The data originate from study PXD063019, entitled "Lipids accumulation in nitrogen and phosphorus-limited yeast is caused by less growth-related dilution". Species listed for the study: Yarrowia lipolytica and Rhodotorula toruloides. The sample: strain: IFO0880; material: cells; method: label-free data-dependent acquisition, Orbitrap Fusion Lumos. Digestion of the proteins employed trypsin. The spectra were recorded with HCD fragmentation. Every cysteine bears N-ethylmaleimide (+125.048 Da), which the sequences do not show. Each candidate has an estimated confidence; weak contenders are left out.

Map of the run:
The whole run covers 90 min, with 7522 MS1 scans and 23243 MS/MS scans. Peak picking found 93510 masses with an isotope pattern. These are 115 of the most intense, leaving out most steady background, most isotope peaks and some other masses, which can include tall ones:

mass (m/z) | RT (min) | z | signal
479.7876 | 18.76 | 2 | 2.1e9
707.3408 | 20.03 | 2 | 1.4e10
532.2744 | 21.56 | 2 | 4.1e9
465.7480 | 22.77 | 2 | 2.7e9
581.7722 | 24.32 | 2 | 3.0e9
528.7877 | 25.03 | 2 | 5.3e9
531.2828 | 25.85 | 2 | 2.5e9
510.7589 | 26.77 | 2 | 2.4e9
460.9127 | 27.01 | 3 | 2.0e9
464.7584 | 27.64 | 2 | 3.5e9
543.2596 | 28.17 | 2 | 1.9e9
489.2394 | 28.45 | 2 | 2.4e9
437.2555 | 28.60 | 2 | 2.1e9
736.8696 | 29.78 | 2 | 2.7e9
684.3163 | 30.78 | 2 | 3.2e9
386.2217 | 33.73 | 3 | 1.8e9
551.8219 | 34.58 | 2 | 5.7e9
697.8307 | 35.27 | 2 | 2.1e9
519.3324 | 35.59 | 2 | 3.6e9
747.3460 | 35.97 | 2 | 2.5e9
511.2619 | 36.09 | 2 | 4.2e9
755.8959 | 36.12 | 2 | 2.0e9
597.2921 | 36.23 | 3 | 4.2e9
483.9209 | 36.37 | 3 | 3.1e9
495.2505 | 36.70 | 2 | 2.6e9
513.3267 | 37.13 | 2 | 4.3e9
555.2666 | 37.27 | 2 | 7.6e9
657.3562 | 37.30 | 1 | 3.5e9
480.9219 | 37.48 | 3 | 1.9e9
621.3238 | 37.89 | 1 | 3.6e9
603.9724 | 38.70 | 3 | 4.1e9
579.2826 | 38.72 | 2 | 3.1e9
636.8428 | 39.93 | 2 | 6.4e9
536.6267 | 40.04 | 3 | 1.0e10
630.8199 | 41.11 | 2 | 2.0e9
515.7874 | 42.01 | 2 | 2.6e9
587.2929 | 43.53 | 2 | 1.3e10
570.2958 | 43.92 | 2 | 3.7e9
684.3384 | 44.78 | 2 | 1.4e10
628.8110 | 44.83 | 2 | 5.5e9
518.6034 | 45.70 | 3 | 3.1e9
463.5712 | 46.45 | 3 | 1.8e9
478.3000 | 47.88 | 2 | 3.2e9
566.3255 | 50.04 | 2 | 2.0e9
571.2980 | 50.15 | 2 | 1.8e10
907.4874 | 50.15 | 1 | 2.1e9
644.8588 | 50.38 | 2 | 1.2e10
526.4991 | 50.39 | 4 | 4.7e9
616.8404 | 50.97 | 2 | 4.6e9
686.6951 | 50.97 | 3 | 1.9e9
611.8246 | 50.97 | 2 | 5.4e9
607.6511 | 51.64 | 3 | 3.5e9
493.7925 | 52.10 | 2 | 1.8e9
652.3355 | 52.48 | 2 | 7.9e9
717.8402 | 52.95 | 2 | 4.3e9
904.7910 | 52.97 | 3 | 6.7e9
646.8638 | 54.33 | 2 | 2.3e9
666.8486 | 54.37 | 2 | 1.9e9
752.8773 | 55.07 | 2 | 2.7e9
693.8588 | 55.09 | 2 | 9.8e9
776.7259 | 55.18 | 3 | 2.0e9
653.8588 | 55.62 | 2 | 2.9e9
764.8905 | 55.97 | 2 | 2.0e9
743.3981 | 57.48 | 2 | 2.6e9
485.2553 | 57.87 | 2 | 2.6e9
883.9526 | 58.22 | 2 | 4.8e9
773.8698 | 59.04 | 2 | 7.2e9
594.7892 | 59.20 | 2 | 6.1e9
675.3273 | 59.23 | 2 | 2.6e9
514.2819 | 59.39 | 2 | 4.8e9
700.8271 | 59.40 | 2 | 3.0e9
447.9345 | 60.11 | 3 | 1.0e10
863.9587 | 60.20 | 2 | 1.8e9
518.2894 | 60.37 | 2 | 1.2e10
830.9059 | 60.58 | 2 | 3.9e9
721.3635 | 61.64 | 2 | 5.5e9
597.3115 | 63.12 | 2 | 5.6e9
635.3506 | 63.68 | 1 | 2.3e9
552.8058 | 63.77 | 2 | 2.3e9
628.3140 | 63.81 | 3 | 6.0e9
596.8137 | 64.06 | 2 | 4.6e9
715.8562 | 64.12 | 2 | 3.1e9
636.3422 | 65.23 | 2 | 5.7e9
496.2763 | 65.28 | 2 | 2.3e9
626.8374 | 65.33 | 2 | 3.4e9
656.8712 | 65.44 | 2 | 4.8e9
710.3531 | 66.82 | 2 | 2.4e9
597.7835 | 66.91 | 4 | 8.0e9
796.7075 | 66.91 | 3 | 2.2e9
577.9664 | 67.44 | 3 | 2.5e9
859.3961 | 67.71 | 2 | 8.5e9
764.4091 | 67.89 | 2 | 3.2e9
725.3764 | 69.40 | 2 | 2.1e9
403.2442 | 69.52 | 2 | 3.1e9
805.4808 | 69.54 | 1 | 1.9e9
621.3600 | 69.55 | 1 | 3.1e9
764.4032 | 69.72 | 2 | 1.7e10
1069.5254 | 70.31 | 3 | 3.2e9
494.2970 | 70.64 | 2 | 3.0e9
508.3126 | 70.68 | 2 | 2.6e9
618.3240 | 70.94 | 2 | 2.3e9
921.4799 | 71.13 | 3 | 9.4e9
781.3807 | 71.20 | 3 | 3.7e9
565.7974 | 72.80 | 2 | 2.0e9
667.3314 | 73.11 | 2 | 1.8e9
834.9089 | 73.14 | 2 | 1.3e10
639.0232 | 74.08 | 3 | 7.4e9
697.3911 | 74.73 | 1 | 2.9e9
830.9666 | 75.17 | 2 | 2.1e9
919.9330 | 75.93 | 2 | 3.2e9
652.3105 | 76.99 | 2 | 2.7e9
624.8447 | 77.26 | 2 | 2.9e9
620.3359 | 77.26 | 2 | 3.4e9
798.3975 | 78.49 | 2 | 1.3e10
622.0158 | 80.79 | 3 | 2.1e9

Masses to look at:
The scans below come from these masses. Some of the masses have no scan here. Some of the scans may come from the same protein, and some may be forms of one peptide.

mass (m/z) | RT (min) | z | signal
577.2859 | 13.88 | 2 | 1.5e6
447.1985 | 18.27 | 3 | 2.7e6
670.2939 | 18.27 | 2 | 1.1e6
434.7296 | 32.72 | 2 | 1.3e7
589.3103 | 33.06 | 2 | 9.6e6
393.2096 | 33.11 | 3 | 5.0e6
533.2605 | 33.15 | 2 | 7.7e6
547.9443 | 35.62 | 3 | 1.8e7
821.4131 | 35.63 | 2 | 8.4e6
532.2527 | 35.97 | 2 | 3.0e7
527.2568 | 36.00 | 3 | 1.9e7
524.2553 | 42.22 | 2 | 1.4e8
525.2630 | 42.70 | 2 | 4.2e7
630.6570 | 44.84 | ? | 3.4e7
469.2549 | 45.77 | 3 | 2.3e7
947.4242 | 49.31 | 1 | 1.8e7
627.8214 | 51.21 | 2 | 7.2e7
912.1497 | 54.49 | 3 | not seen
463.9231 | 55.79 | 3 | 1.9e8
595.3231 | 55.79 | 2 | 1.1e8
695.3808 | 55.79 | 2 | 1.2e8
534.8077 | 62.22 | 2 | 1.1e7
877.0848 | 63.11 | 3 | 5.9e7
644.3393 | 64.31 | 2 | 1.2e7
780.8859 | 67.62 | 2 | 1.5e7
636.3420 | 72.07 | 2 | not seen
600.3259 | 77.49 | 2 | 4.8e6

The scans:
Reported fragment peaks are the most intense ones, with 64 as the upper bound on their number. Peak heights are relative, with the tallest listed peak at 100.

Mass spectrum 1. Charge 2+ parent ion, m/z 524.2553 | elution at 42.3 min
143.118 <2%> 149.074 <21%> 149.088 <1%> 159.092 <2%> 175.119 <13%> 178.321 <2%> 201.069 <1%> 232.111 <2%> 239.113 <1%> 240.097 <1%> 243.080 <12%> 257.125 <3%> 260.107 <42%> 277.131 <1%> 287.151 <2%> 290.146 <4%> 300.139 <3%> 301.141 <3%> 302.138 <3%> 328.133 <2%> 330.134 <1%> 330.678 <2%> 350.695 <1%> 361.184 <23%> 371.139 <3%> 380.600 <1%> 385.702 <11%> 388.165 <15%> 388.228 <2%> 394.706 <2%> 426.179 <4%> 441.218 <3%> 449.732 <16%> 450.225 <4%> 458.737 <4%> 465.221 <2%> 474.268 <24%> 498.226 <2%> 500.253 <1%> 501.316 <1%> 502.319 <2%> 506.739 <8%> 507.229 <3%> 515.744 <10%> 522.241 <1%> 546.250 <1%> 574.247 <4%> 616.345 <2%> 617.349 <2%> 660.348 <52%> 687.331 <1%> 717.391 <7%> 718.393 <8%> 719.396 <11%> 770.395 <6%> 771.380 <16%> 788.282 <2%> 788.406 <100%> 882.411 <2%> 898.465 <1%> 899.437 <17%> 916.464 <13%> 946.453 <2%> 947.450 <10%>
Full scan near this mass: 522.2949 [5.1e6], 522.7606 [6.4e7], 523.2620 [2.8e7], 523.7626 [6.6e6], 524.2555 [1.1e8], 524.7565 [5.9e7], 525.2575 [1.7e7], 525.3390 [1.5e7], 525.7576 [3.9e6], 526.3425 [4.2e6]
Assigned peaks: y1 +R 175.119, y2 +D 290.146, y3 +A 361.184, y4 +L 474.268, y5 +W 660.348, y5^2 330.678, y6 +Q 788.406, y6^2 394.706, y7 +Q 916.464, y7^2 458.737, b2 +MQ 260.107, b3 +Q 388.165, b4 +W 574.247, b5 +L 687.331, y6-H2O 770.395, y6-NH3 771.380, y6-H2O^2 385.702, y7-NH3 899.437, y7-H2O^2 449.732, y7-NH3^2 450.225, b2-NH3 243.080, b3-NH3 371.139, a2 232.111, a4 546.250, prec-NH3^2 515.744, internal-QQ 257.125, W immonium 159.092
Possible sequences:
* MQQWLADR, 99%
Apparently also in the isolation window: VCTDLVNR (2+), giving b2 328.133, y3 388.228, y4 501.316, y5 616.345, y6 717.391

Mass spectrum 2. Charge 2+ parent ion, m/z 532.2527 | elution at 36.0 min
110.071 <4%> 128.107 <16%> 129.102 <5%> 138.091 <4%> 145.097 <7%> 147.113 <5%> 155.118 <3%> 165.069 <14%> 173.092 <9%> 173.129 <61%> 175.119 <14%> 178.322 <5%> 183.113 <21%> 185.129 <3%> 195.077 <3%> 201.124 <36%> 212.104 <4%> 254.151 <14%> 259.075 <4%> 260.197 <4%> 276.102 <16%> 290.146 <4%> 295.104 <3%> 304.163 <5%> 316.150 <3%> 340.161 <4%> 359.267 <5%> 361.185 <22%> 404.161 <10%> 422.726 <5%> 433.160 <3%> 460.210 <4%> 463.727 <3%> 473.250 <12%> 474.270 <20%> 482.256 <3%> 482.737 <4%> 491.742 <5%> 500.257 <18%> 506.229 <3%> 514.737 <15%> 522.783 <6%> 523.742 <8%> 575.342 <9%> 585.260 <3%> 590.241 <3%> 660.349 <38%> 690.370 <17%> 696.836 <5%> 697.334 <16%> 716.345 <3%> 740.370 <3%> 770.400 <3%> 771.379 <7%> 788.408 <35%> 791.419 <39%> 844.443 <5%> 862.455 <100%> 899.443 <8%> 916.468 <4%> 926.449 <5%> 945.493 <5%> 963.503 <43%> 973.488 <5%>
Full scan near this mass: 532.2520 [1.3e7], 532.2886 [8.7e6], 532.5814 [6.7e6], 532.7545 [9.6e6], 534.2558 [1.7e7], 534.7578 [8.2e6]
Relative to scan 1, the neutral mass is about 15.99 Da heavier. The peaks in common include that scan's y1, y2, y3, y4, y5, y6 and y7. Shifted by that mass: scan 1's b2 to 276.102, b3 to 404.161, b4 to 590.241.
Assigned peaks: y1 +R 175.119, y2 +D 290.146, y3 +A 361.185, y4 +L 474.270, y5 +W 660.349, y6 +Q 788.408, y7 +Q 916.468, b2 +M[+15.9949]Q 276.102, b3 +Q 404.161, b4 +W 590.241, y6-H2O 770.400, y6-NH3 771.379, y7-NH3 899.443, b2-CH4SO 212.104, b2-NH3 259.075, b3-CH4SO 340.161, prec-CH4SO^2 500.257, prec-NH3^2 523.742
Possible sequences:
* M[+15.9949]QQWLADR, 99%
Apparently also in the isolation window: VTATDTDVLK (2+), giving y1 147.113, b2 201.124, y2 260.197, y3 359.267, y5 575.342, y6 690.370, y7 791.419, y8 862.455, y9 963.503

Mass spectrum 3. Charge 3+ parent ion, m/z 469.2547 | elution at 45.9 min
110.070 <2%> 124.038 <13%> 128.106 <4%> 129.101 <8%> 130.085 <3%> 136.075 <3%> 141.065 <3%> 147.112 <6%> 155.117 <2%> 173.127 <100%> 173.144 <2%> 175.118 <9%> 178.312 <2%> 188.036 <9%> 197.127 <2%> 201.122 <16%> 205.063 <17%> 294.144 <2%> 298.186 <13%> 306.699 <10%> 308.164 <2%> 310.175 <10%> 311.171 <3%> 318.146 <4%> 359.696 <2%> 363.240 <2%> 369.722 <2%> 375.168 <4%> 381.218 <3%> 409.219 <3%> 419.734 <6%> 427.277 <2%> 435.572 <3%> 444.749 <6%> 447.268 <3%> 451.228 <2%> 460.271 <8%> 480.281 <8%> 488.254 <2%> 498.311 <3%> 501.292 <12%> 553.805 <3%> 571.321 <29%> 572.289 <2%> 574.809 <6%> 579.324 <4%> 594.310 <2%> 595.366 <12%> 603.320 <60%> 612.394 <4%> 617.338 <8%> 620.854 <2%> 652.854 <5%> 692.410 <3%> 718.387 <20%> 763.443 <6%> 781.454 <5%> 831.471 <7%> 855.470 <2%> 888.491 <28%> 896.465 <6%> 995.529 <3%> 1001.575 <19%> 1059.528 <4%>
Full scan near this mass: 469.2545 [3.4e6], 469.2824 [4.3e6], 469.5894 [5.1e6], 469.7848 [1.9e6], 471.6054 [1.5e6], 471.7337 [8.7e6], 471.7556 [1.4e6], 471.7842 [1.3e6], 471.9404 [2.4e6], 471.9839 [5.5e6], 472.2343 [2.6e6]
Assigned peaks: y1 +K 147.112, y2 +Y 310.175, y4 +GI 480.281, y5 +H 617.338, y6 +T 718.387, y6^2 359.696, y7 +I 831.471, y8 +G 888.491, y8^2 444.749, y9 +L 1001.575, y9^2 501.292, y10^2 +M[+15.9949] 574.809, y11^2 +G 603.320, y12^2 +V 652.854, y12^3 435.572, b2 +TV 201.122, y1-H2O 129.101, y1-NH3 130.085, y11-CH4SO^2 571.321, y11-H2O^2 594.310, y12-CH4SO^2 620.854, a2 173.127, internal-GM[+15.9949] 205.063, internal-GM[+15.9949]L 318.146, internal-GM[+15.9949]LG 375.168, internal-GITH 409.219, H immonium 110.070, Y immonium 136.075
Possible sequences:
* TVGM[+15.9949]LGITHGIYK, 99%

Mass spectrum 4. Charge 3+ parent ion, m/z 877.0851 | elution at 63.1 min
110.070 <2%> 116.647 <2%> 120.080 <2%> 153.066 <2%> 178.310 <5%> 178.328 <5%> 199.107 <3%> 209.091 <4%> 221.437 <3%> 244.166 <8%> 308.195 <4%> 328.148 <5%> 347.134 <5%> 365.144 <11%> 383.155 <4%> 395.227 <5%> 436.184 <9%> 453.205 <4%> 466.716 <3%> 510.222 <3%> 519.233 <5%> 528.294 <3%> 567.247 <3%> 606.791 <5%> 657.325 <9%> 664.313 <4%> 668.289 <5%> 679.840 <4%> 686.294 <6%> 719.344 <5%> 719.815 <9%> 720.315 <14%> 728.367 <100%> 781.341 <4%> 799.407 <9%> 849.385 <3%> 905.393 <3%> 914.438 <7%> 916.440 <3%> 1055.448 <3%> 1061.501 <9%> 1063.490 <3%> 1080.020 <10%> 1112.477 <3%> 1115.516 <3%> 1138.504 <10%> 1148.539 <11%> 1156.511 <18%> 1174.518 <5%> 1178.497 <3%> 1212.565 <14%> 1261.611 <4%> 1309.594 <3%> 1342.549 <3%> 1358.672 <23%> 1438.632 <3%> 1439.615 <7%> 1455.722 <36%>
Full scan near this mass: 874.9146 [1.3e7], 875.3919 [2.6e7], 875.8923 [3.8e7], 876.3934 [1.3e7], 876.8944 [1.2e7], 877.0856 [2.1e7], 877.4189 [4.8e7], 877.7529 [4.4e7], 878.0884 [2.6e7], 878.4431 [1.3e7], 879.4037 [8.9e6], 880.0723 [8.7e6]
Assigned peaks: y2 +PK 244.166, y4 +FH 528.294, y5 +E 657.325, y6 +A 728.367, y7 +A 799.407, y8 +D 914.438, y9 +F 1061.501, y10 +S 1148.539, y11 +L 1261.611, y12 +P 1358.672, y12^2 679.840, y13 +P 1455.722, y17^2 916.440, y20^2 +PET 1080.020, y21^2 +A 1115.516, b12 1174.518, b2-NH3 209.091, b4-NH3 383.155, b5-H2O 453.205, b8-NH3 781.341, b11-H2O 1055.448, b12-H2O 1156.511, internal-TP 199.107, internal-PPL 308.195, internal-PET 328.148, internal-PPLS 395.227, H immonium 110.070, F immonium 120.080
Possible sequences:
* QPSSAPETSTSTPPLSFDAAEFHPK, 99%

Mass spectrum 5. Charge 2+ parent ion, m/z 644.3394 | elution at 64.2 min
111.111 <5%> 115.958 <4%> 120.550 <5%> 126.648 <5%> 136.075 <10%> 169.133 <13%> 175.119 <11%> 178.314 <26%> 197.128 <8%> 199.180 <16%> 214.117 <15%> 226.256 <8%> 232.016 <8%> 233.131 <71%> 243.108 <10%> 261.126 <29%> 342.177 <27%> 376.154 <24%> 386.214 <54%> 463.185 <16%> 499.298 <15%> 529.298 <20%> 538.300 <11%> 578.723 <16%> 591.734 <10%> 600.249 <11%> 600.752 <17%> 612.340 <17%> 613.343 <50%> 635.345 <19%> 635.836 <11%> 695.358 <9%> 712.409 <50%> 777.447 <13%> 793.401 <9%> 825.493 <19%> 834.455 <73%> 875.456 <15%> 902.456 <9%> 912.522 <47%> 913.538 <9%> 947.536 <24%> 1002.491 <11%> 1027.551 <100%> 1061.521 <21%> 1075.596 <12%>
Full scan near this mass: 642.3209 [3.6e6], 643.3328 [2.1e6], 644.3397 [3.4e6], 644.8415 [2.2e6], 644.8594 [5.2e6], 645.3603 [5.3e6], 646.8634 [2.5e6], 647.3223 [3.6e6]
Assigned peaks: y1 +R 175.119, y3 +PN 386.214, y4 +L 499.298, y5 +N 613.343, y6 +V 712.409, y7 +L 825.493, y8 +S 912.522, y9 +D 1027.551, b2 +M[+15.9949]L 261.126, b3 +D 376.154, b4 +S 463.185, b8 902.456, b2-CH4SO 197.128, a2 233.131, prec-CH4SO^2 612.340, internal-VN 214.117
Possible sequences:
* M[+15.9949]LDSLVNLPNR, 99%

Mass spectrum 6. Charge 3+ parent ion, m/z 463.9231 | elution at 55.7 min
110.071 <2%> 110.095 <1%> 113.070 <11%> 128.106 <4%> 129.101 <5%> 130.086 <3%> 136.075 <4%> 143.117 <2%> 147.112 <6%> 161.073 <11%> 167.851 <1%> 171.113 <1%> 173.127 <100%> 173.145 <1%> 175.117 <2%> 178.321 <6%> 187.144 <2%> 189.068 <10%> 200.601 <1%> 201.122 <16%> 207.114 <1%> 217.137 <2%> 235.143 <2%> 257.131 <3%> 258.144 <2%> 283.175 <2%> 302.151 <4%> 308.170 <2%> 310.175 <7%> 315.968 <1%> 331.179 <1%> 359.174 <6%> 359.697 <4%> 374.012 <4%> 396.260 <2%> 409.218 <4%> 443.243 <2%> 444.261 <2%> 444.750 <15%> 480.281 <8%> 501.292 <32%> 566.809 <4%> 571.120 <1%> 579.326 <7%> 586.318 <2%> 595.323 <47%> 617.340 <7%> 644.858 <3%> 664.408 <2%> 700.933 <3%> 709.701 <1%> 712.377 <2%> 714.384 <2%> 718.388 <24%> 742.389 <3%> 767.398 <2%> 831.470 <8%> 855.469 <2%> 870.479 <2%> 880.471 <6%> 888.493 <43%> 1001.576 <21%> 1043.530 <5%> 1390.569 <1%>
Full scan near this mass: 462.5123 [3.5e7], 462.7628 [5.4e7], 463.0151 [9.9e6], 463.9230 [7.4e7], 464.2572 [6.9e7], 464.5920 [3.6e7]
Compared with scan 3, the neutral mass is about 15.99 Da lighter. The peaks in common include scan 3's y5, y6, y6^2, y7, y8, y8^2, y9 and y9^2. Shifted by that mass, divided by the ion's charge: scan 3's y10^2 to 566.809, y11^2 to 595.323, y12^2 to 644.858.
Assigned peaks: y1 +K 147.112, y2 +Y 310.175, y4 +GI 480.281, y5 +H 617.340, y6 +T 718.388, y6^2 359.697, y7 +I 831.470, y8 +G 888.493, y8^2 444.750, y9 +L 1001.576, y9^2 501.292, y10^2 +M 566.809, y11^2 +G 595.323, y12^2 +V 644.858, b2 +TV 201.122, b3 +G 258.144, y1-H2O 129.101, y1-NH3 130.086, y8-H2O 870.479, y11-H2O^2 586.318, a2 173.127, internal-LG-CO 143.117, internal-GM-CO 161.073, internal-LG 171.113, internal-GM 189.068, internal-GML 302.151, internal-HGI 308.170, internal-GMLG 359.174, internal-GITH 409.218, H immonium 110.071, Y immonium 136.075
Possible sequences:
* TVGMLGITHGIYK, 99%

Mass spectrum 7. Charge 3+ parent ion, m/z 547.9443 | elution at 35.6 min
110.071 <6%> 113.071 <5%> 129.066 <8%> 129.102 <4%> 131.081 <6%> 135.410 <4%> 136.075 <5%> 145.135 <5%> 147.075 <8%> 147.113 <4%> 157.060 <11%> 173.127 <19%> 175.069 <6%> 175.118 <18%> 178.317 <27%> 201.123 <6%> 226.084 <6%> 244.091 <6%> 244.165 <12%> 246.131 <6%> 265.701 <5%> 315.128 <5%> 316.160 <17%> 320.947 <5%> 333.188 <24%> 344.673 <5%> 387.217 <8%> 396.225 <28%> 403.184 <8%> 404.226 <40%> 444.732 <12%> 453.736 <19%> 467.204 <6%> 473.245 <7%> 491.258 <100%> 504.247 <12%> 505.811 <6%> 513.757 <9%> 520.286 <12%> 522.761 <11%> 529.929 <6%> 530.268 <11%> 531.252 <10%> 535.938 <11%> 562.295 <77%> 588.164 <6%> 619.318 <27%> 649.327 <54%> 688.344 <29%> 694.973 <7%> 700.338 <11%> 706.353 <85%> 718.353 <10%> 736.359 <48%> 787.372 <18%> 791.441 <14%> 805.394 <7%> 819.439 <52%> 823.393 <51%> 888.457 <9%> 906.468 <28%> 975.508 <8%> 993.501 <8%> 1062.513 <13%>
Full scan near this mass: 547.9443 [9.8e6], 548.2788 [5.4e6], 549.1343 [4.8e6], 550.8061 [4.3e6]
Assigned peaks: y1 +R 175.118, y3 +TG 333.188, y4 +A 404.226, y5 +S 491.258, y5^2 246.131, y6 +A 562.295, y7 +S 649.327, y8 +S 736.359, y9 +S 823.393, b5 619.318, b6 +S 706.353, b7 +L 819.439, b8 +S 906.468, b8^2 453.736, b9 +S 993.501, y3-NH3 316.160, y5-H2O 473.245, y8-H2O 718.353, b3-H2O 387.217, b6-H2O 688.344, b6-H2O^2 344.673, b8-H2O 888.457, b8-H2O^2 444.732, b10-H2O 1062.513, a7 791.441, internal-TV-CO 173.127, internal-TV 201.123, internal-TVDS 403.184
Possible sequences:
* FRTVDSLSSSASATGR, 99%

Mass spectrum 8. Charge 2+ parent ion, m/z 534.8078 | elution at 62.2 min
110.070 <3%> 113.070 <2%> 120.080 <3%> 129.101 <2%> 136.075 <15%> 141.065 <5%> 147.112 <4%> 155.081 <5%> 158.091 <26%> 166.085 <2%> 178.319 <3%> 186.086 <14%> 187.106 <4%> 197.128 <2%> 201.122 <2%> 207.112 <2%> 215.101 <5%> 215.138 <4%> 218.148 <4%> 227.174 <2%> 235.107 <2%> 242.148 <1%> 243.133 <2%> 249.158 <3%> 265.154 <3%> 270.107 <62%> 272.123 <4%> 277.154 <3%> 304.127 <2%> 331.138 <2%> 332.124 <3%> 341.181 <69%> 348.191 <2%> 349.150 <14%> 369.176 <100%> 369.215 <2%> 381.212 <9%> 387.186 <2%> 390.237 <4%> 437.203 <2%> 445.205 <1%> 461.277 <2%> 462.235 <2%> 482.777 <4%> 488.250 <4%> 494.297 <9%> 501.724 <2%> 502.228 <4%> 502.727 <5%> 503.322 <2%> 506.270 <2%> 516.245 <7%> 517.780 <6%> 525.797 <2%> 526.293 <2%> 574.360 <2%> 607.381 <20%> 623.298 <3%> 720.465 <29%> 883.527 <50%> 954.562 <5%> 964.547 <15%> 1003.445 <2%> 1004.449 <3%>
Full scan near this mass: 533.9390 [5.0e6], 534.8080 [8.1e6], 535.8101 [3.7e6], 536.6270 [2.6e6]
Assigned peaks: y1 +K 147.112, y2 +A 218.148, y3 +Y 381.212, y4 +L 494.297, y5 +L 607.381, y6 +L 720.465, y7 +Y 883.527, y8 +A 954.562, b2 +NA 186.086, b3 +Y 349.150, b4 +L 462.235, y1-H2O 129.101, y2-NH3 201.122, b3-H2O 331.138, b3-NH3 332.124, b4-NH3 445.205, a2 158.091, prec-H2O^2 525.797, prec-NH3^2 526.293, internal-AYL 348.191, internal-YLL 390.237, internal-AYLL 461.277, internal-YLLL 503.322, Y immonium 136.075
Possible sequences:
* NAYLLLYAK, 99%

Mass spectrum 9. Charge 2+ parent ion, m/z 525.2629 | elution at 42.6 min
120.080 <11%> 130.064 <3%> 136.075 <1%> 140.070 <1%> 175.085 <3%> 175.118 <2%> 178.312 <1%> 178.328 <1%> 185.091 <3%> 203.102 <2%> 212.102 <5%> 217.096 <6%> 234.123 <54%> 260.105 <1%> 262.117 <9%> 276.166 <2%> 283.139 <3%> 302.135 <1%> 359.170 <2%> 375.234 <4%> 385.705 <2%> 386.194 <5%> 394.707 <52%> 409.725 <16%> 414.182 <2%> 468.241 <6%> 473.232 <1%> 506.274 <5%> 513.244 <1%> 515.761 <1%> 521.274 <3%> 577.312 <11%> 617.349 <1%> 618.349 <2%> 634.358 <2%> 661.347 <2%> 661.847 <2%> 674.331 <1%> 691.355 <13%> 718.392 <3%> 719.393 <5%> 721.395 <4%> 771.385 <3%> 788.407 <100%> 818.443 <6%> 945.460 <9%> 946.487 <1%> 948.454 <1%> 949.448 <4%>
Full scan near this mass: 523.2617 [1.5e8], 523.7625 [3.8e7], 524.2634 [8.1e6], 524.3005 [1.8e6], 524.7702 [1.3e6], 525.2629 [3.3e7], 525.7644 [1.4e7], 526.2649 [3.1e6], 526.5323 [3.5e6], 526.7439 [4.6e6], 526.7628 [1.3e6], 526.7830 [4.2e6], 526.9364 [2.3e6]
Assigned peaks: y1 +R 175.118, y2 +T 276.166, y3 +V 375.234, y4 +M 506.274, y5 +A 577.312, y6 +N 691.355, y7 +P 788.407, y7^2 394.707, y8^2 +F 468.241, b2 +NF 262.117, b3 +P 359.170, y6-NH3 674.331, y7-NH3 771.385, y7-H2O^2 385.705, y7-NH3^2 386.194, a2 234.123, internal-PN 212.102, internal-PNA 283.139, internal-PNAM 414.182, internal-PNAMV 513.244, F immonium 120.080
Possible sequences:
* NFPNAMVTR, 99%

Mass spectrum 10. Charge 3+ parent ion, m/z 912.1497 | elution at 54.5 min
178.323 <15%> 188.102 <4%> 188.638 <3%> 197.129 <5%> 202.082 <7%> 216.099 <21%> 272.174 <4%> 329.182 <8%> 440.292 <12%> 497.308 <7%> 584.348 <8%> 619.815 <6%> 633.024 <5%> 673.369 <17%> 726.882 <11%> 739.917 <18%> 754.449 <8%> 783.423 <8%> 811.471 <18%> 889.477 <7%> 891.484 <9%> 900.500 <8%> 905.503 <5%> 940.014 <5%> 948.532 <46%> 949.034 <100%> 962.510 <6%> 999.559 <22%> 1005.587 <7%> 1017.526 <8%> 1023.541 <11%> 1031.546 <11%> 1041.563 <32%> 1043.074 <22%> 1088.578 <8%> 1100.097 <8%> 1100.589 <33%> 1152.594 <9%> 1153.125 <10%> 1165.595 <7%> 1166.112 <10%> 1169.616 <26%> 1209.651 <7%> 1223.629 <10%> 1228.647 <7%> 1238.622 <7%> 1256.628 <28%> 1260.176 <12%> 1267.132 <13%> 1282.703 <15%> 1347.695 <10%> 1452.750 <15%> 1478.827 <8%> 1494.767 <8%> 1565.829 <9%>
Assigned peaks: y4 440.292, y5 +G 497.308, y6 +S 584.348, y8 +GL 754.449, y9 +G 811.471, y11 +ET 1041.563, y12 +Q 1169.616, y13 +L 1282.703, y15 +PV 1478.827, y15^2 739.917, y22^2 1031.546, y24^2 +SR 1153.125, y25^2 +I 1209.651, y26^2 +T 1260.176, b2 +NT 216.099, b6 673.369, b13 1256.628, b15 +PV 1452.750, b15^2 726.882, b16 +L 1565.829, b16^2 783.423, b19^2 +QET 962.510, y11-H2O 1023.541, y12-NH3 1152.594, y23-H2O^2 1100.589, b13-H2O 1238.622, b13-H2O^2 619.815, a2 188.102, internal-PV 197.129, internal-TGGL 329.182
Possible sequences:
* NTTISRPPSAGSSPVLQETGGLSGPPVK, 90%

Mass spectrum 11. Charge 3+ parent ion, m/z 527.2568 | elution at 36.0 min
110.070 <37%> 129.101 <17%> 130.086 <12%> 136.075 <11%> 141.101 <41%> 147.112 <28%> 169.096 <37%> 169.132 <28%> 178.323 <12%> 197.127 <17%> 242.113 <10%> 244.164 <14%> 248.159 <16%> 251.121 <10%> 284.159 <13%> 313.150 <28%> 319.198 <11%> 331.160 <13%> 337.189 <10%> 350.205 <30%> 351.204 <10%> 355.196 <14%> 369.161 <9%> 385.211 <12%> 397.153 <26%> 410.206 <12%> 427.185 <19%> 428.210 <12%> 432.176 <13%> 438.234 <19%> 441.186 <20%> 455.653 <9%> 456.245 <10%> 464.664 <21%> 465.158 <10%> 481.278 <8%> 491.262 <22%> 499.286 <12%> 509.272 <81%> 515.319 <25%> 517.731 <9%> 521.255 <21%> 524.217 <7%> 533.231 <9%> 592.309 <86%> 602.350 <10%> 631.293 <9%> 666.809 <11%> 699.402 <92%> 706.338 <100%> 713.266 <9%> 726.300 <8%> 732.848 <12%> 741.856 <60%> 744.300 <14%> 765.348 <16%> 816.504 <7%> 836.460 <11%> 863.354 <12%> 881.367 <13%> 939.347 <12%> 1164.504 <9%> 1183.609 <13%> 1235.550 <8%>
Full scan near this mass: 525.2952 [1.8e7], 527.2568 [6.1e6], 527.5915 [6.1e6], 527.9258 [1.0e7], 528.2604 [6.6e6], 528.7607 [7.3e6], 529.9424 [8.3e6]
Assigned peaks: y1 +K 147.112, y2 +T 248.159, y3 +A 319.198, y5 +PV 515.319, y6 +S 602.350, y7 +P 699.402, y7^2 350.205, y8 +H 836.460, y11 +PYS 1183.609, y11^2 592.309, y12^2 +C 706.338, y13^2 +A 741.856, b2 +PA 169.096, b3 +C 397.153, b6 +PYS 744.300, b7 +H 881.367, b7^2 441.186, b9^2 +PS 533.231, b11^2 +PV 631.293, b12^2 +A 666.809, y1-H2O 129.101, y1-NH3 130.086, y13-H2O^2 732.848, b6-H2O 726.300, b7-H2O 863.354, b7-H2O^2 432.176, b9-H2O^2 524.217, a2 141.101, a3 369.161, prec-H2O^3 521.255, internal-PV-CO 169.132, internal-PV 197.127, internal-SPV 284.159, internal-SPVA 355.196, H immonium 110.070, Y immonium 136.075
Possible sequences:
* PACPYSHPSPVATK, 99%

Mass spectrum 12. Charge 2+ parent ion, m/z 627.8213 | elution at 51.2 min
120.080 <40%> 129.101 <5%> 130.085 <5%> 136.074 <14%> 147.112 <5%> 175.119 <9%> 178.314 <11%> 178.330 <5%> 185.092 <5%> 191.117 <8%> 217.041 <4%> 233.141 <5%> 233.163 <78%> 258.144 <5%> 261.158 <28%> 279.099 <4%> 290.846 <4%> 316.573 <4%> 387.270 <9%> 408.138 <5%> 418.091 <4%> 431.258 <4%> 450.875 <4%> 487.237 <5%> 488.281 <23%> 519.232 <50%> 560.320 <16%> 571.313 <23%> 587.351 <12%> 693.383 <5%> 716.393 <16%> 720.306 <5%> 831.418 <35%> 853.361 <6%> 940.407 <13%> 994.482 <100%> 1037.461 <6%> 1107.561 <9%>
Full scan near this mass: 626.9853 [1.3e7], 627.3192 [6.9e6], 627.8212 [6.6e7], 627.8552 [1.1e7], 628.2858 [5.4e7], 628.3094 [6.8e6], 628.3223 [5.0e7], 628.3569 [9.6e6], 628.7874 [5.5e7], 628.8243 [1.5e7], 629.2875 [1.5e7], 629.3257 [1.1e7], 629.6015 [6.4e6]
Assigned peaks: y1 +K 147.112, y4 +GVQ 431.258, y5 +G 488.281, y6 +V 587.351, y7 +E 716.393, y8 +D 831.418, y9 +Y 994.482, y10 +L 1107.561, b2 +FL 261.158, y1-H2O 129.101, y1-NH3 130.085, y2-NH3 258.144, a2 233.163, internal-YD 279.099, internal-YDE 408.138, F immonium 120.080, Y immonium 136.074
Possible sequences:
* FLYDEVGGVQK, 99%

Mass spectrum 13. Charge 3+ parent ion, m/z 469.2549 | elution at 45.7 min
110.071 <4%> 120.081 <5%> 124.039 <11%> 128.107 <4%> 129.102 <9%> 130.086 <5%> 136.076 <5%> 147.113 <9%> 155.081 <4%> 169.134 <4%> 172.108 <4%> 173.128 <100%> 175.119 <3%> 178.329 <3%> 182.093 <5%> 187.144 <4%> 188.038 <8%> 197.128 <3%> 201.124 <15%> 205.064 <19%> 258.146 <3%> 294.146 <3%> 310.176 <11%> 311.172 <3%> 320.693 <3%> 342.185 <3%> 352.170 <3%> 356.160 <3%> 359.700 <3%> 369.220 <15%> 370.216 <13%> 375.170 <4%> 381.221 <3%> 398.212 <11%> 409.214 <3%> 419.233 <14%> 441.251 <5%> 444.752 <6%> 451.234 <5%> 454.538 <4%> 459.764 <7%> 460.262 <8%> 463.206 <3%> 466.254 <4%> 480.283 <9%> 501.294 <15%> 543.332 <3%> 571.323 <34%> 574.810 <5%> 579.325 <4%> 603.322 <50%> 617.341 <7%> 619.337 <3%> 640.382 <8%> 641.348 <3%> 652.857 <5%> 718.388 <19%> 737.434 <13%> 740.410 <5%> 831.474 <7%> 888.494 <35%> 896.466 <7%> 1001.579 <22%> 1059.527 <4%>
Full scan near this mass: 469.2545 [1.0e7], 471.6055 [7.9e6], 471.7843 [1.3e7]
Same precursor as scan 3 and at about the same time. Shared peaks include scan 3's y7, y8, y8^2, y9, y9^2, y10^2, y11^2 and y12^2.
Assigned peaks: y1 +K 147.113, y2 +Y 310.176, y4 +GI 480.283, y5 +H 617.341, y6 +T 718.388, y6^2 359.700, y7 +I 831.474, y8 +G 888.494, y8^2 444.752, y9 +L 1001.579, y9^2 501.294, y10^2 +M[+15.9949] 574.810, y11^2 +G 603.322, y12^2 +V 652.857, b2 +TV 201.124, b3 +G 258.146, y1-H2O 129.102, y1-NH3 130.086, y11-CH4SO^2 571.323, a2 173.128, internal-GM[+15.9949] 205.064, internal-GM[+15.9949]LG 375.170, H immonium 110.071, Y immonium 136.076
Possible sequences:
* TVGM[+15.9949]LGITHGIYK, 99%

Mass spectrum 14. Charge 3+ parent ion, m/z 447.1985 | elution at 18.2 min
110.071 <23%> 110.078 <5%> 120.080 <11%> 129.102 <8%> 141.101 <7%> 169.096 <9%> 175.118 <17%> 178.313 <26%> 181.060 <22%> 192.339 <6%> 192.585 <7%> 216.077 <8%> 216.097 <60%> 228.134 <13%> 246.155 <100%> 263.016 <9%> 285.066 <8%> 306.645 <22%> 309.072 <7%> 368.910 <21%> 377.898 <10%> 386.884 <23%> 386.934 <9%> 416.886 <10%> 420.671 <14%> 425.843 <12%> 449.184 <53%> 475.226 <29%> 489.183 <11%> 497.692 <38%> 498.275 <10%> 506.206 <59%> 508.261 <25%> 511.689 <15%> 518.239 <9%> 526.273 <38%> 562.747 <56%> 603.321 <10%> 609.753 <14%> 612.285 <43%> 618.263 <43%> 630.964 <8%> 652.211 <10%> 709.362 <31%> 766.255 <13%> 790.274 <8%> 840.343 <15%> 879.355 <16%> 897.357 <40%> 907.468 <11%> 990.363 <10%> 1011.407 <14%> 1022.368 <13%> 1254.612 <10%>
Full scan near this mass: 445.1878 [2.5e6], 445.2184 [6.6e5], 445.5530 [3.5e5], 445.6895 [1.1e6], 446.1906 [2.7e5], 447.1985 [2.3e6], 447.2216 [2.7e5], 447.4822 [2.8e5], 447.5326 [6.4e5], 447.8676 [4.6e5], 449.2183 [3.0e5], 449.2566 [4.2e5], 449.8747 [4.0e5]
Assigned peaks: y1 +R 175.118, y2 +A 246.155, y4 +ND 475.226, y5 +H 612.285, y5^2 306.645, y6 +C 840.343, y6^2 420.671, y7 +G 897.357, y7^2 449.184, y8 +N 1011.407, y8^2 506.206, y9^2 +L 562.747, b2 +SQ 216.097, y7-H2O 879.355, y8-NH3^2 497.692, y10-NH3^2 618.263, internal-LN 228.134, H immonium 110.071
Possible sequences:
* SQLNGCHNDAR, 99%

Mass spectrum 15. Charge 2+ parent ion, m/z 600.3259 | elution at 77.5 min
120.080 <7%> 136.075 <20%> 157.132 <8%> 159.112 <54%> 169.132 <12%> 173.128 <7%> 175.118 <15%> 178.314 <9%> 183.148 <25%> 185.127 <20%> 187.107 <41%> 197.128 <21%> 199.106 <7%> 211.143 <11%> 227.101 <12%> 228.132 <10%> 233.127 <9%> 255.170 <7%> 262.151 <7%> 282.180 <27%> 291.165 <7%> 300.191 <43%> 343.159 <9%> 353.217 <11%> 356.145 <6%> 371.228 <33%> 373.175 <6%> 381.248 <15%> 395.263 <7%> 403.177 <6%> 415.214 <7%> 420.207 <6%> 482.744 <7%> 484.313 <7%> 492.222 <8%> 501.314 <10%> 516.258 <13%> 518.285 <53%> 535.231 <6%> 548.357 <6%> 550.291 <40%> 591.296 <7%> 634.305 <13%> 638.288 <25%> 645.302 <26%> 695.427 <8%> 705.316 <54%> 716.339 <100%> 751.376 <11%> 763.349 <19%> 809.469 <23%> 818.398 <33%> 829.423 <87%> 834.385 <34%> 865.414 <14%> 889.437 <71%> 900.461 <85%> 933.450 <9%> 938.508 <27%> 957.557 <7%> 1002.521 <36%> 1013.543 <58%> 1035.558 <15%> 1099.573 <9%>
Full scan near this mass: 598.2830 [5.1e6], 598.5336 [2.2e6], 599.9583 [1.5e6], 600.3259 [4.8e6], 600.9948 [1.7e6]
Assigned peaks: y1 +R 175.118, y2 +C 403.177, y3 +I 516.258, y4 +E 645.302, y5 +A 716.339, y6 +I 829.423, y6^2 415.214, y7 +A 900.461, y8 +L 1013.543, b2 +SV 187.107, b3 +L 300.191, b4 +A 371.228, b5 +I 484.313, b3-H2O 282.180, b4-H2O 353.217, a2 159.112, internal-LA-CO 157.132, internal-LA 185.127
Possible sequences:
* SVLAIAEICR, 99%

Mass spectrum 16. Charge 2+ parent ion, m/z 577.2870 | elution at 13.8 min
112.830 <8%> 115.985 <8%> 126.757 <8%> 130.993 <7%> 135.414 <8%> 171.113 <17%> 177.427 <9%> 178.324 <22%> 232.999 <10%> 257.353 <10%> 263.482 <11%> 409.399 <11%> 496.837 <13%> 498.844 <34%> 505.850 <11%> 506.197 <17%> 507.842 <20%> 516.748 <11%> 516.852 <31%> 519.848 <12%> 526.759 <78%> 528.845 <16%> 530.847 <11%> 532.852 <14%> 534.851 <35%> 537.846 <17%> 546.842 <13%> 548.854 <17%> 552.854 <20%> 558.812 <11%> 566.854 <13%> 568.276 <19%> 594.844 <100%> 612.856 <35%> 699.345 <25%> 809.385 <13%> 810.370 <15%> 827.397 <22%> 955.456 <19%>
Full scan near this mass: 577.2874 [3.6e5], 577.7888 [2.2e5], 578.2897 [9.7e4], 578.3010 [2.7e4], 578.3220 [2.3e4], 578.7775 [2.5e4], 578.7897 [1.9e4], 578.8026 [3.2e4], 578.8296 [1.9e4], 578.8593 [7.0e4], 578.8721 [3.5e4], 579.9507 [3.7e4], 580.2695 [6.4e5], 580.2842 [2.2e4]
Assigned peaks: -
Possible sequences: no reliable match

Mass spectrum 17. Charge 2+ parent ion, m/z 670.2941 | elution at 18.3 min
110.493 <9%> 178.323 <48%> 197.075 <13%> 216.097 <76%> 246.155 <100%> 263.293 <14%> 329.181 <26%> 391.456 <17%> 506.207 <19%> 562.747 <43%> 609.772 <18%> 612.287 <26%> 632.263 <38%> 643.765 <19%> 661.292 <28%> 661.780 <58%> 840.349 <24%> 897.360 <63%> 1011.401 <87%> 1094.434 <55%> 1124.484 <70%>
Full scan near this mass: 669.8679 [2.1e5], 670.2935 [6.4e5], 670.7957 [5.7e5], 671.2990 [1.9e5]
Same neutral mass as scan 14, in a different charge state and at about the same time. Shared peaks include that scan's b2, y2, y5, y6, y7, y8, y8^2 and y9^2.
Assigned peaks: y2 +AR 246.155, y5 +HND 612.287, y6 +C 840.349, y7 +G 897.360, y8 +N 1011.401, y8^2 506.207, y9 +L 1124.484, y9^2 562.747, b2 +SQ 216.097, b3 +L 329.181, b9 1094.434, prec-H2O^2 661.292, prec-NH3^2 661.780
Possible sequences:
* SQLNGCHNDAR, 99%

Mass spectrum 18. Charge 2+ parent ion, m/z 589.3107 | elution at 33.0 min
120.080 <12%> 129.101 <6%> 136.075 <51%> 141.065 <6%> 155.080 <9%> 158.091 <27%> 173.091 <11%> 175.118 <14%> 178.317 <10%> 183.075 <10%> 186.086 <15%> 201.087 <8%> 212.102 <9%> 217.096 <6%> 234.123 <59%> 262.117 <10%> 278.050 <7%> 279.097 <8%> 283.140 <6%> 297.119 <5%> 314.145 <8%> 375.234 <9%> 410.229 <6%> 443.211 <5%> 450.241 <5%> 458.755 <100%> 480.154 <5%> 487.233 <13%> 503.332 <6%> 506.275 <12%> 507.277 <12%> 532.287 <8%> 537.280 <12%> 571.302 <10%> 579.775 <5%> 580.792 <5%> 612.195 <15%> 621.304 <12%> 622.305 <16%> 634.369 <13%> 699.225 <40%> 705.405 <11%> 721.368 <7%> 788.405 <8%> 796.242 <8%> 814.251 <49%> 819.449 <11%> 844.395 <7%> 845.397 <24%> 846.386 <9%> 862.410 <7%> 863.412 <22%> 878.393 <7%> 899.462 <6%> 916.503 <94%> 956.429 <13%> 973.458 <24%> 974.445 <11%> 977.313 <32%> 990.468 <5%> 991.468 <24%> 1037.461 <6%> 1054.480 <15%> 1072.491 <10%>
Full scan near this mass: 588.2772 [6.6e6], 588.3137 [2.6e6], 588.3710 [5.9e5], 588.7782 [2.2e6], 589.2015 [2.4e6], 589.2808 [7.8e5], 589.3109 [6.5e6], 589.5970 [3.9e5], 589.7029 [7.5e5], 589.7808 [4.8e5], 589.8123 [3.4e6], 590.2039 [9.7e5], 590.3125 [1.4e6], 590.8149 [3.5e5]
Relative to scan 9, the neutral mass is about 128.10 Da heavier. Shared peaks include that scan's b2. Shifted by that mass: that scan's y3 to 503.332 (y4 here), y4 to 634.369 (y5 here), y5 to 705.405 (y6 here), y6 to 819.449 (y7 here), y7 to 916.503 (y8 here).
Assigned peaks: y4 503.332, y5 +M 634.369, y6 +A 705.405, y7 +N 819.449, y7^2 410.229, y8 +P 916.503, y8^2 458.755, y9^2 +F 532.287, b2 +NF 262.117, y1-H2O 129.101, y8-NH3^2 450.241, a2 234.123, prec-NH3^2 580.792, internal-PNA 283.140, F immonium 120.080
Possible sequences:
* NFPNAMVTRK, 99%

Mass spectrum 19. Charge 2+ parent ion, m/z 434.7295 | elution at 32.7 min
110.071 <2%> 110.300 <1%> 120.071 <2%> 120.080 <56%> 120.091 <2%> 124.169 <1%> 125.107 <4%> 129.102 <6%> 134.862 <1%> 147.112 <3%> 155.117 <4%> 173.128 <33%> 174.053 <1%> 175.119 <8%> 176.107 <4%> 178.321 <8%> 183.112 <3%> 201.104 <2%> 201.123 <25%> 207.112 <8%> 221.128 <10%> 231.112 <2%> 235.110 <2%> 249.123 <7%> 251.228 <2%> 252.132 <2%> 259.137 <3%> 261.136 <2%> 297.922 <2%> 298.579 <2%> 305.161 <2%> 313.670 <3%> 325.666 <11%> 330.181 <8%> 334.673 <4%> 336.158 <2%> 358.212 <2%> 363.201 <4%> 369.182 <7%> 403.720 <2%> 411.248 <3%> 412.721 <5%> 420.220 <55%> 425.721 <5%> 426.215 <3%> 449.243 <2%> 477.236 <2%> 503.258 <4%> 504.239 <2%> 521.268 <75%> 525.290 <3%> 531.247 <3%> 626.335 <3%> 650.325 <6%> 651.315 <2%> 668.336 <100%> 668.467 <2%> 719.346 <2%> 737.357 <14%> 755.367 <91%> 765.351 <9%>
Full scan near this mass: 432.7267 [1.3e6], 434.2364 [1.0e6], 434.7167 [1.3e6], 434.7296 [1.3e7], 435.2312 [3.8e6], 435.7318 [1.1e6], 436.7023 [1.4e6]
Assigned peaks: y1 +R 175.119, y3 +ST 363.201, y4 +G 420.220, y5 +T 521.268, y5^2 261.136, y6 +F 668.336, y6^2 334.673, y7 +S 755.367, b2 +LS 201.123, b4 +FT 449.243, y2-NH3 259.137, y5-H2O 503.258, y5-NH3 504.239, y5-H2O^2 252.132, y6-H2O 650.325, y6-NH3 651.315, y6-H2O^2 325.666, y7-H2O 737.357, y7-H2O^2 369.182, b2-H2O 183.112, b3-H2O 330.181, a2 173.128, prec-H2O^2 425.721, prec-NH3^2 426.215, internal-SF-CO 207.112, internal-FT-CO 221.128, internal-FT-H2O 231.112, internal-SF 235.110, internal-FT 249.123, internal-SFT 336.158, F immonium 120.080
Possible sequences:
* LSFTGSTR, 50%
* ISFTGSTR, 50%

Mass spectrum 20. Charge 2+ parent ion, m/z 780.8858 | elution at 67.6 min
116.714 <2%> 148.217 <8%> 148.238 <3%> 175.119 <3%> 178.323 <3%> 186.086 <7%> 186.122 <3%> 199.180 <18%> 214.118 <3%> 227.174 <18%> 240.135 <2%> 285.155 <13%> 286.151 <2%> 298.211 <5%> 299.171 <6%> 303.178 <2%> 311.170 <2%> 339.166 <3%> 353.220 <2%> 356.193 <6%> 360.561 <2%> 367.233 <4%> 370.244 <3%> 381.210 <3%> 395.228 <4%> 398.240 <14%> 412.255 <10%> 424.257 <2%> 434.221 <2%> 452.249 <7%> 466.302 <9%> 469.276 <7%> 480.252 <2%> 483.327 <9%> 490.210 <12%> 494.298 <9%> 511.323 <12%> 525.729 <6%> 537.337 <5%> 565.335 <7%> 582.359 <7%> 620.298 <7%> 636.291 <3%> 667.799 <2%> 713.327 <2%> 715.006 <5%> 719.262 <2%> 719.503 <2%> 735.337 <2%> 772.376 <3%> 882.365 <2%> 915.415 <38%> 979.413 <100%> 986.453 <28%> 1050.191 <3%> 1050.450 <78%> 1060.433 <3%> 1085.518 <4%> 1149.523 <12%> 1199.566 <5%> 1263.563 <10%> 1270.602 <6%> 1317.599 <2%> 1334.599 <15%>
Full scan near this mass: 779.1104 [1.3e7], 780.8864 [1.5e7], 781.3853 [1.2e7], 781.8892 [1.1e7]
Assigned peaks: y1 +R 175.119, y2 +Q 303.178, y3 +M 434.221, y4 +W 620.298, y6 +M[+15.9949]D 882.365, y7 +P 979.413, y7^2 490.210, y8 +A 1050.450, y8^2 525.729, y9 +V 1149.523, y10 +N 1263.563, y11 +A 1334.599, y11^2 667.799, b2 +LL 227.174, b3 +A 298.211, b4 +N 412.255, b5 +V 511.323, b6 +A 582.359, y2-NH3 286.151, y7-CH4SO 915.415, y8-CH4SO 986.453, y9-CH4SO 1085.518, y10-CH4SO 1199.566, y11-CH4SO 1270.602, b4-NH3 395.228, b5-NH3 494.298, b6-NH3 565.335, a2 199.180, a5 483.327, prec-NH3^2 772.376, internal-AN 186.086, internal-NV-CO 186.122, internal-NV 214.118, internal-ANV 285.155, internal-LAN 299.171, internal-ANVA 356.193, internal-LANV 398.240
Possible sequences:
* LLANVAPM[+15.9949]DWMQR, 99%

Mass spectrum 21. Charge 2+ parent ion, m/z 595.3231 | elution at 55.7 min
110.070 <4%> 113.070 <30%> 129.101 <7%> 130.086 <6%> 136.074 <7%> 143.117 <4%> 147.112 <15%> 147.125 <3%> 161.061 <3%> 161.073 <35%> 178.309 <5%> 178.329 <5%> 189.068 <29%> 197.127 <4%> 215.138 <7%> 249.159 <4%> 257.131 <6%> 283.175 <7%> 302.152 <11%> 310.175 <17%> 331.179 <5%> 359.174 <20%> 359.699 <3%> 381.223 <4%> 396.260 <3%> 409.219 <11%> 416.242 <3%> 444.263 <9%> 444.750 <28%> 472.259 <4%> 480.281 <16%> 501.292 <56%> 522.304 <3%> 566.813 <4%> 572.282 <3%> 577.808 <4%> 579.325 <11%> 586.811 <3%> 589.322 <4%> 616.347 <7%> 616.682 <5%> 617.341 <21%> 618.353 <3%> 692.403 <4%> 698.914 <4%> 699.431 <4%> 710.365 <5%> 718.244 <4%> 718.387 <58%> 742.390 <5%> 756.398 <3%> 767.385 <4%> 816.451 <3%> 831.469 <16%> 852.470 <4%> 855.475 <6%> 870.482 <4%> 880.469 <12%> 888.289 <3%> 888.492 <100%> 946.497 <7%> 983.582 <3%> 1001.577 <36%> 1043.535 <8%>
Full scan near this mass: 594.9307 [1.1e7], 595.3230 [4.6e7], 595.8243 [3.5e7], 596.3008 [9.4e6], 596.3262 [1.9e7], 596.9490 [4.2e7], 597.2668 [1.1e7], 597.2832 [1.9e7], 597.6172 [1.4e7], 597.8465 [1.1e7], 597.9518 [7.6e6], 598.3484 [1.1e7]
Against scan 6, this peptide measures about 200.12 Da lighter. The two peak together, so the shorter may have broken off the longer in the ion source. Recurring here: that scan's y6, y6^2, y7, y8, y8^2, y9, y9^2 and y10^2.
Assigned peaks: y1 +K 147.112, y2 +Y 310.175, y4 +GI 480.281, y5 +H 617.341, y6 +T 718.387, y6^2 359.699, y7 +I 831.469, y7^2 416.242, y8 +G 888.492, y8^2 444.750, y9 +L 1001.577, y9^2 501.292, y10^2 +M 566.813, b2 +GM 189.068, b3 +L 302.152, b4 +G 359.174, b5 +I 472.259, b7 +TH 710.365, b8 +G 767.385, b9 +I 880.469, b10 +Y 1043.535, y1-H2O 129.101, y1-NH3 130.086, y8-H2O 870.482, a2 161.073, a4 331.179, a5 444.263, a9 852.470, prec-NH3^2 586.811, internal-IT-H2O 197.127, internal-IT 215.138, internal-GITH 409.219, H immonium 110.070, Y immonium 136.074
Possible sequences:
* GMLGITHGIYK, 99%

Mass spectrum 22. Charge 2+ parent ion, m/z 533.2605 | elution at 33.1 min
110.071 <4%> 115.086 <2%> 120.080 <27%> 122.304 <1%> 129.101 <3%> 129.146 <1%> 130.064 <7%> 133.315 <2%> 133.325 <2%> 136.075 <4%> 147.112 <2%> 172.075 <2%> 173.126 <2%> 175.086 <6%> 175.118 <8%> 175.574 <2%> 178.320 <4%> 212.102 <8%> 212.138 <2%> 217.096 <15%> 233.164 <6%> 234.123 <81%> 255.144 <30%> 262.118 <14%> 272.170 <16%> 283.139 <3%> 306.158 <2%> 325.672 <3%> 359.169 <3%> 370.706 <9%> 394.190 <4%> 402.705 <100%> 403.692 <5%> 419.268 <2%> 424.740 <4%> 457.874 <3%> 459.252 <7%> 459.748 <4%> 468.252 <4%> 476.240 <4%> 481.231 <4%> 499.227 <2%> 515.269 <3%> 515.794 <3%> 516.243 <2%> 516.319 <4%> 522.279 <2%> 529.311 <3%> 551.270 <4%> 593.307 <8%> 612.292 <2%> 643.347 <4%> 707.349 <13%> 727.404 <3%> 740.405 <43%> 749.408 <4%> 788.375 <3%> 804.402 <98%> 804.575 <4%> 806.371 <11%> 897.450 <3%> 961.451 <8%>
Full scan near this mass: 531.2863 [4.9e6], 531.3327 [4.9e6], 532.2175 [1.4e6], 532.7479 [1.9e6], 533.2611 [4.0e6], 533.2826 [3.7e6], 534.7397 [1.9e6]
Compared with scan 9, this peptide measures about 16.00 Da heavier. Shared peaks include that scan's b2, b3 and y1. Moved by the same mass, divided by the ion's charge: scan 9's y5 to 593.307, y6 to 707.349, y7 to 804.402, y7^2 to 402.705, y8^2 to 476.240.
Assigned peaks: y1 +R 175.118, y5 593.307, y6 +N 707.349, y7 +P 804.402, y7^2 402.705, y8^2 +F 476.240, b2 +NF 262.118, b3 +P 359.169, y5-CH4SO 529.311, y6-CH4SO 643.347, y7-CH4SO 740.405, y7-CH4SO^2 370.706, y7-NH3^2 394.190, a2 234.123, internal-PN 212.102, internal-PNA 283.139, F immonium 120.080
Possible sequences:
* NFPNAM[+15.9949]VTR, 99%

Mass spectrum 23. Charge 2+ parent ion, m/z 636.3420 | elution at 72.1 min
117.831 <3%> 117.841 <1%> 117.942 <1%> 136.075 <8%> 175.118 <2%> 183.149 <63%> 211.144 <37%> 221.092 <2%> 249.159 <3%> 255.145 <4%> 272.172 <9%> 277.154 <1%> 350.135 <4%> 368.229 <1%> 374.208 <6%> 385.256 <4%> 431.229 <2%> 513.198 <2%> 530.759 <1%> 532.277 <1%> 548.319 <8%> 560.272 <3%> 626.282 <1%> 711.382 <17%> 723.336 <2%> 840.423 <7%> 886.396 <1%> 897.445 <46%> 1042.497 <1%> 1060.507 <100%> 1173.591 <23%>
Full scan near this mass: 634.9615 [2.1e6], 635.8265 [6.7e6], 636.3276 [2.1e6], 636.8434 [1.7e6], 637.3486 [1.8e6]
Assigned peaks: y1 +R 175.118, b5 560.272, a5 532.277
Possible sequences:
* MLDSLVNLPNR, 50%
* KRQASCSLPR as its M+1 isotope, 15%
* MLDSLVNLNPR, 5%
* something unlisted, 30%

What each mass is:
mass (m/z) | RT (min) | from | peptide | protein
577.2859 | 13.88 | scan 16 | unknown | -
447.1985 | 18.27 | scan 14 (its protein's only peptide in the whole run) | SQLNGCHNDAR | Caspase domain-domain containing protein (A0A2T0A5T9) (rests on one peptide)
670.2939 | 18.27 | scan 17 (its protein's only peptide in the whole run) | SQLNGCHNDAR | Caspase domain-domain containing protein (A0A2T0A5T9) (rests on one peptide)
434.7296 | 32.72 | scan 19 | LSFTGSTR (I or L uncertain) | Succinate-semialdehyde dehydrogenase (A0A2T0AI08)
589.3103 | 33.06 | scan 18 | NFPNAMVTRK | Succinate-semialdehyde dehydrogenase (A0A2T0AI08)
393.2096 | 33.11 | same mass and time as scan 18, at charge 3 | NFPNAMVTRK | Succinate-semialdehyde dehydrogenase (A0A2T0AI08)
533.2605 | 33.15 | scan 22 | NFPNAM[+15.9949]VTR | Succinate-semialdehyde dehydrogenase (A0A2T0AI08)
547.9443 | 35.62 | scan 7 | FRTVDSLSSSASATGR | Ubiquitin carboxyl-terminal hydrolase (A0A0K3CD58)
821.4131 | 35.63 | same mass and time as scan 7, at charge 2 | FRTVDSLSSSASATGR | Ubiquitin carboxyl-terminal hydrolase (A0A0K3CD58)
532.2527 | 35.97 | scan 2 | M[+15.9949]QQWLADR | BY PROTMAP: gi|342321376|gb|EGU13310.1| Proteophosphoglycan ppg4 [Rhodotorula glutinis ATCC 204091] (A0A0K3CJ23)
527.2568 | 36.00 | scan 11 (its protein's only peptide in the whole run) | PACPYSHPSPVATK | BY PROTMAP: gi|472582990|gb|EMS20652.1| nuclear polyadenylated RNA-binding protein Nab2 [Rhodosporidium toruloides NP11] gi|647396675|emb|CDR39114.1| RHTO0S04e01596g1_1 [Rhodosporidium toruloides] (A0A0K3CJE7) (rests on one peptide)
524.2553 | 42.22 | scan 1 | MQQWLADR | BY PROTMAP: gi|342321376|gb|EGU13310.1| Proteophosphoglycan ppg4 [Rhodotorula glutinis ATCC 204091] (A0A0K3CJ23)
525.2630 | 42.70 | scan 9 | NFPNAMVTR | Succinate-semialdehyde dehydrogenase (A0A2T0AI08)
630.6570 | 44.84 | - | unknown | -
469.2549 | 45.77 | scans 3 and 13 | TVGM[+15.9949]LGITHGIYK | RHTO0S14e00518g1_1 (A0A061BB50)
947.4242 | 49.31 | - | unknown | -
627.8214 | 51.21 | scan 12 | FLYDEVGGVQK | Ubiquitin carboxyl-terminal hydrolase (A0A0K3CD58)
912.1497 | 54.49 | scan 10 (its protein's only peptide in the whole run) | NTTISRPPSAGSSPVLQETGGLSGPPVK | Dihydroorotate dehydrogenase (quinone), mitochondrial (A0A0K3C4I5) (rests on one peptide)
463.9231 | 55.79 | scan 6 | TVGMLGITHGIYK | RHTO0S14e00518g1_1 (A0A061BB50)
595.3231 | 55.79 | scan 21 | GMLGITHGIYK | RHTO0S14e00518g1_1 (A0A061BB50)
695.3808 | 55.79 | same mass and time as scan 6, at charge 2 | TVGMLGITHGIYK | RHTO0S14e00518g1_1 (A0A061BB50)
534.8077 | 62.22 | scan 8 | NAYLLLYAK | Ubiquitin carboxyl-terminal hydrolase (A0A0K3CD58)
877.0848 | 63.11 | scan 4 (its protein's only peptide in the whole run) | QPSSAPETSTSTPPLSFDAAEFHPK | BY PROTMAP: gi|472584833|gb|EMS22408.1| nucleus export protein Brr6 [Rhodosporidium toruloides NP11] gi|647401032|emb|CDR46963.1| RHTO0S13e04126g1_1 [Rhodosporidium toruloides] (A0A0K3CRB8) (rests on one peptide)
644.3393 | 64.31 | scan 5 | M[+15.9949]LDSLVNLPNR | RHTO0S14e00518g1_1 (A0A061BB50)
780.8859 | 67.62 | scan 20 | LLANVAPM[+15.9949]DWMQR | BY PROTMAP: gi|342321376|gb|EGU13310.1| Proteophosphoglycan ppg4 [Rhodotorula glutinis ATCC 204091] (A0A0K3CJ23)
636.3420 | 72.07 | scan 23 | MLDSLVNLPNR (uncertain) | RHTO0S14e00518g1_1 (A0A061BB50), if the peptide is right
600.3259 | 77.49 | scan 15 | SVLAIAEICR | Succinate-semialdehyde dehydrogenase (A0A2T0AI08)

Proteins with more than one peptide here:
- Scans 1, 2 and 20: 2 peptides of BY PROTMAP: gi|342321376|gb|EGU13310.1| Proteophosphoglycan ppg4 [Rhodotorula glutinis ATCC 204091] (FGENESH: predicted gene_9.150, A0A0K3CJ23). These scans cover residues 489-496 and 511-523 of its 582 residues.
- Scans 3, 5, 6, 13 and 21: 3 peptides of RHTO0S14e00518g1_1 (RHTO0S_14e00518g, A0A061BB50). These scans cover residues 1-11 and 45-57 of its 64 residues. Scan 23 may belong here too.
- Scans 7, 8 and 12: 3 peptides of Ubiquitin carboxyl-terminal hydrolase (FGENESH: predicted gene_4.117, A0A0K3CD58). These scans cover residues 347-362, 842-852 and 961-969 of its 974 residues.
- Scans 9, 15, 18, 19 and 22: 4 peptides of Succinate-semialdehyde dehydrogenase (AAT19DRAFT_8692, A0A2T0AI08). These scans cover residues 166-175, 197-206 and 240-247 of its 493 residues.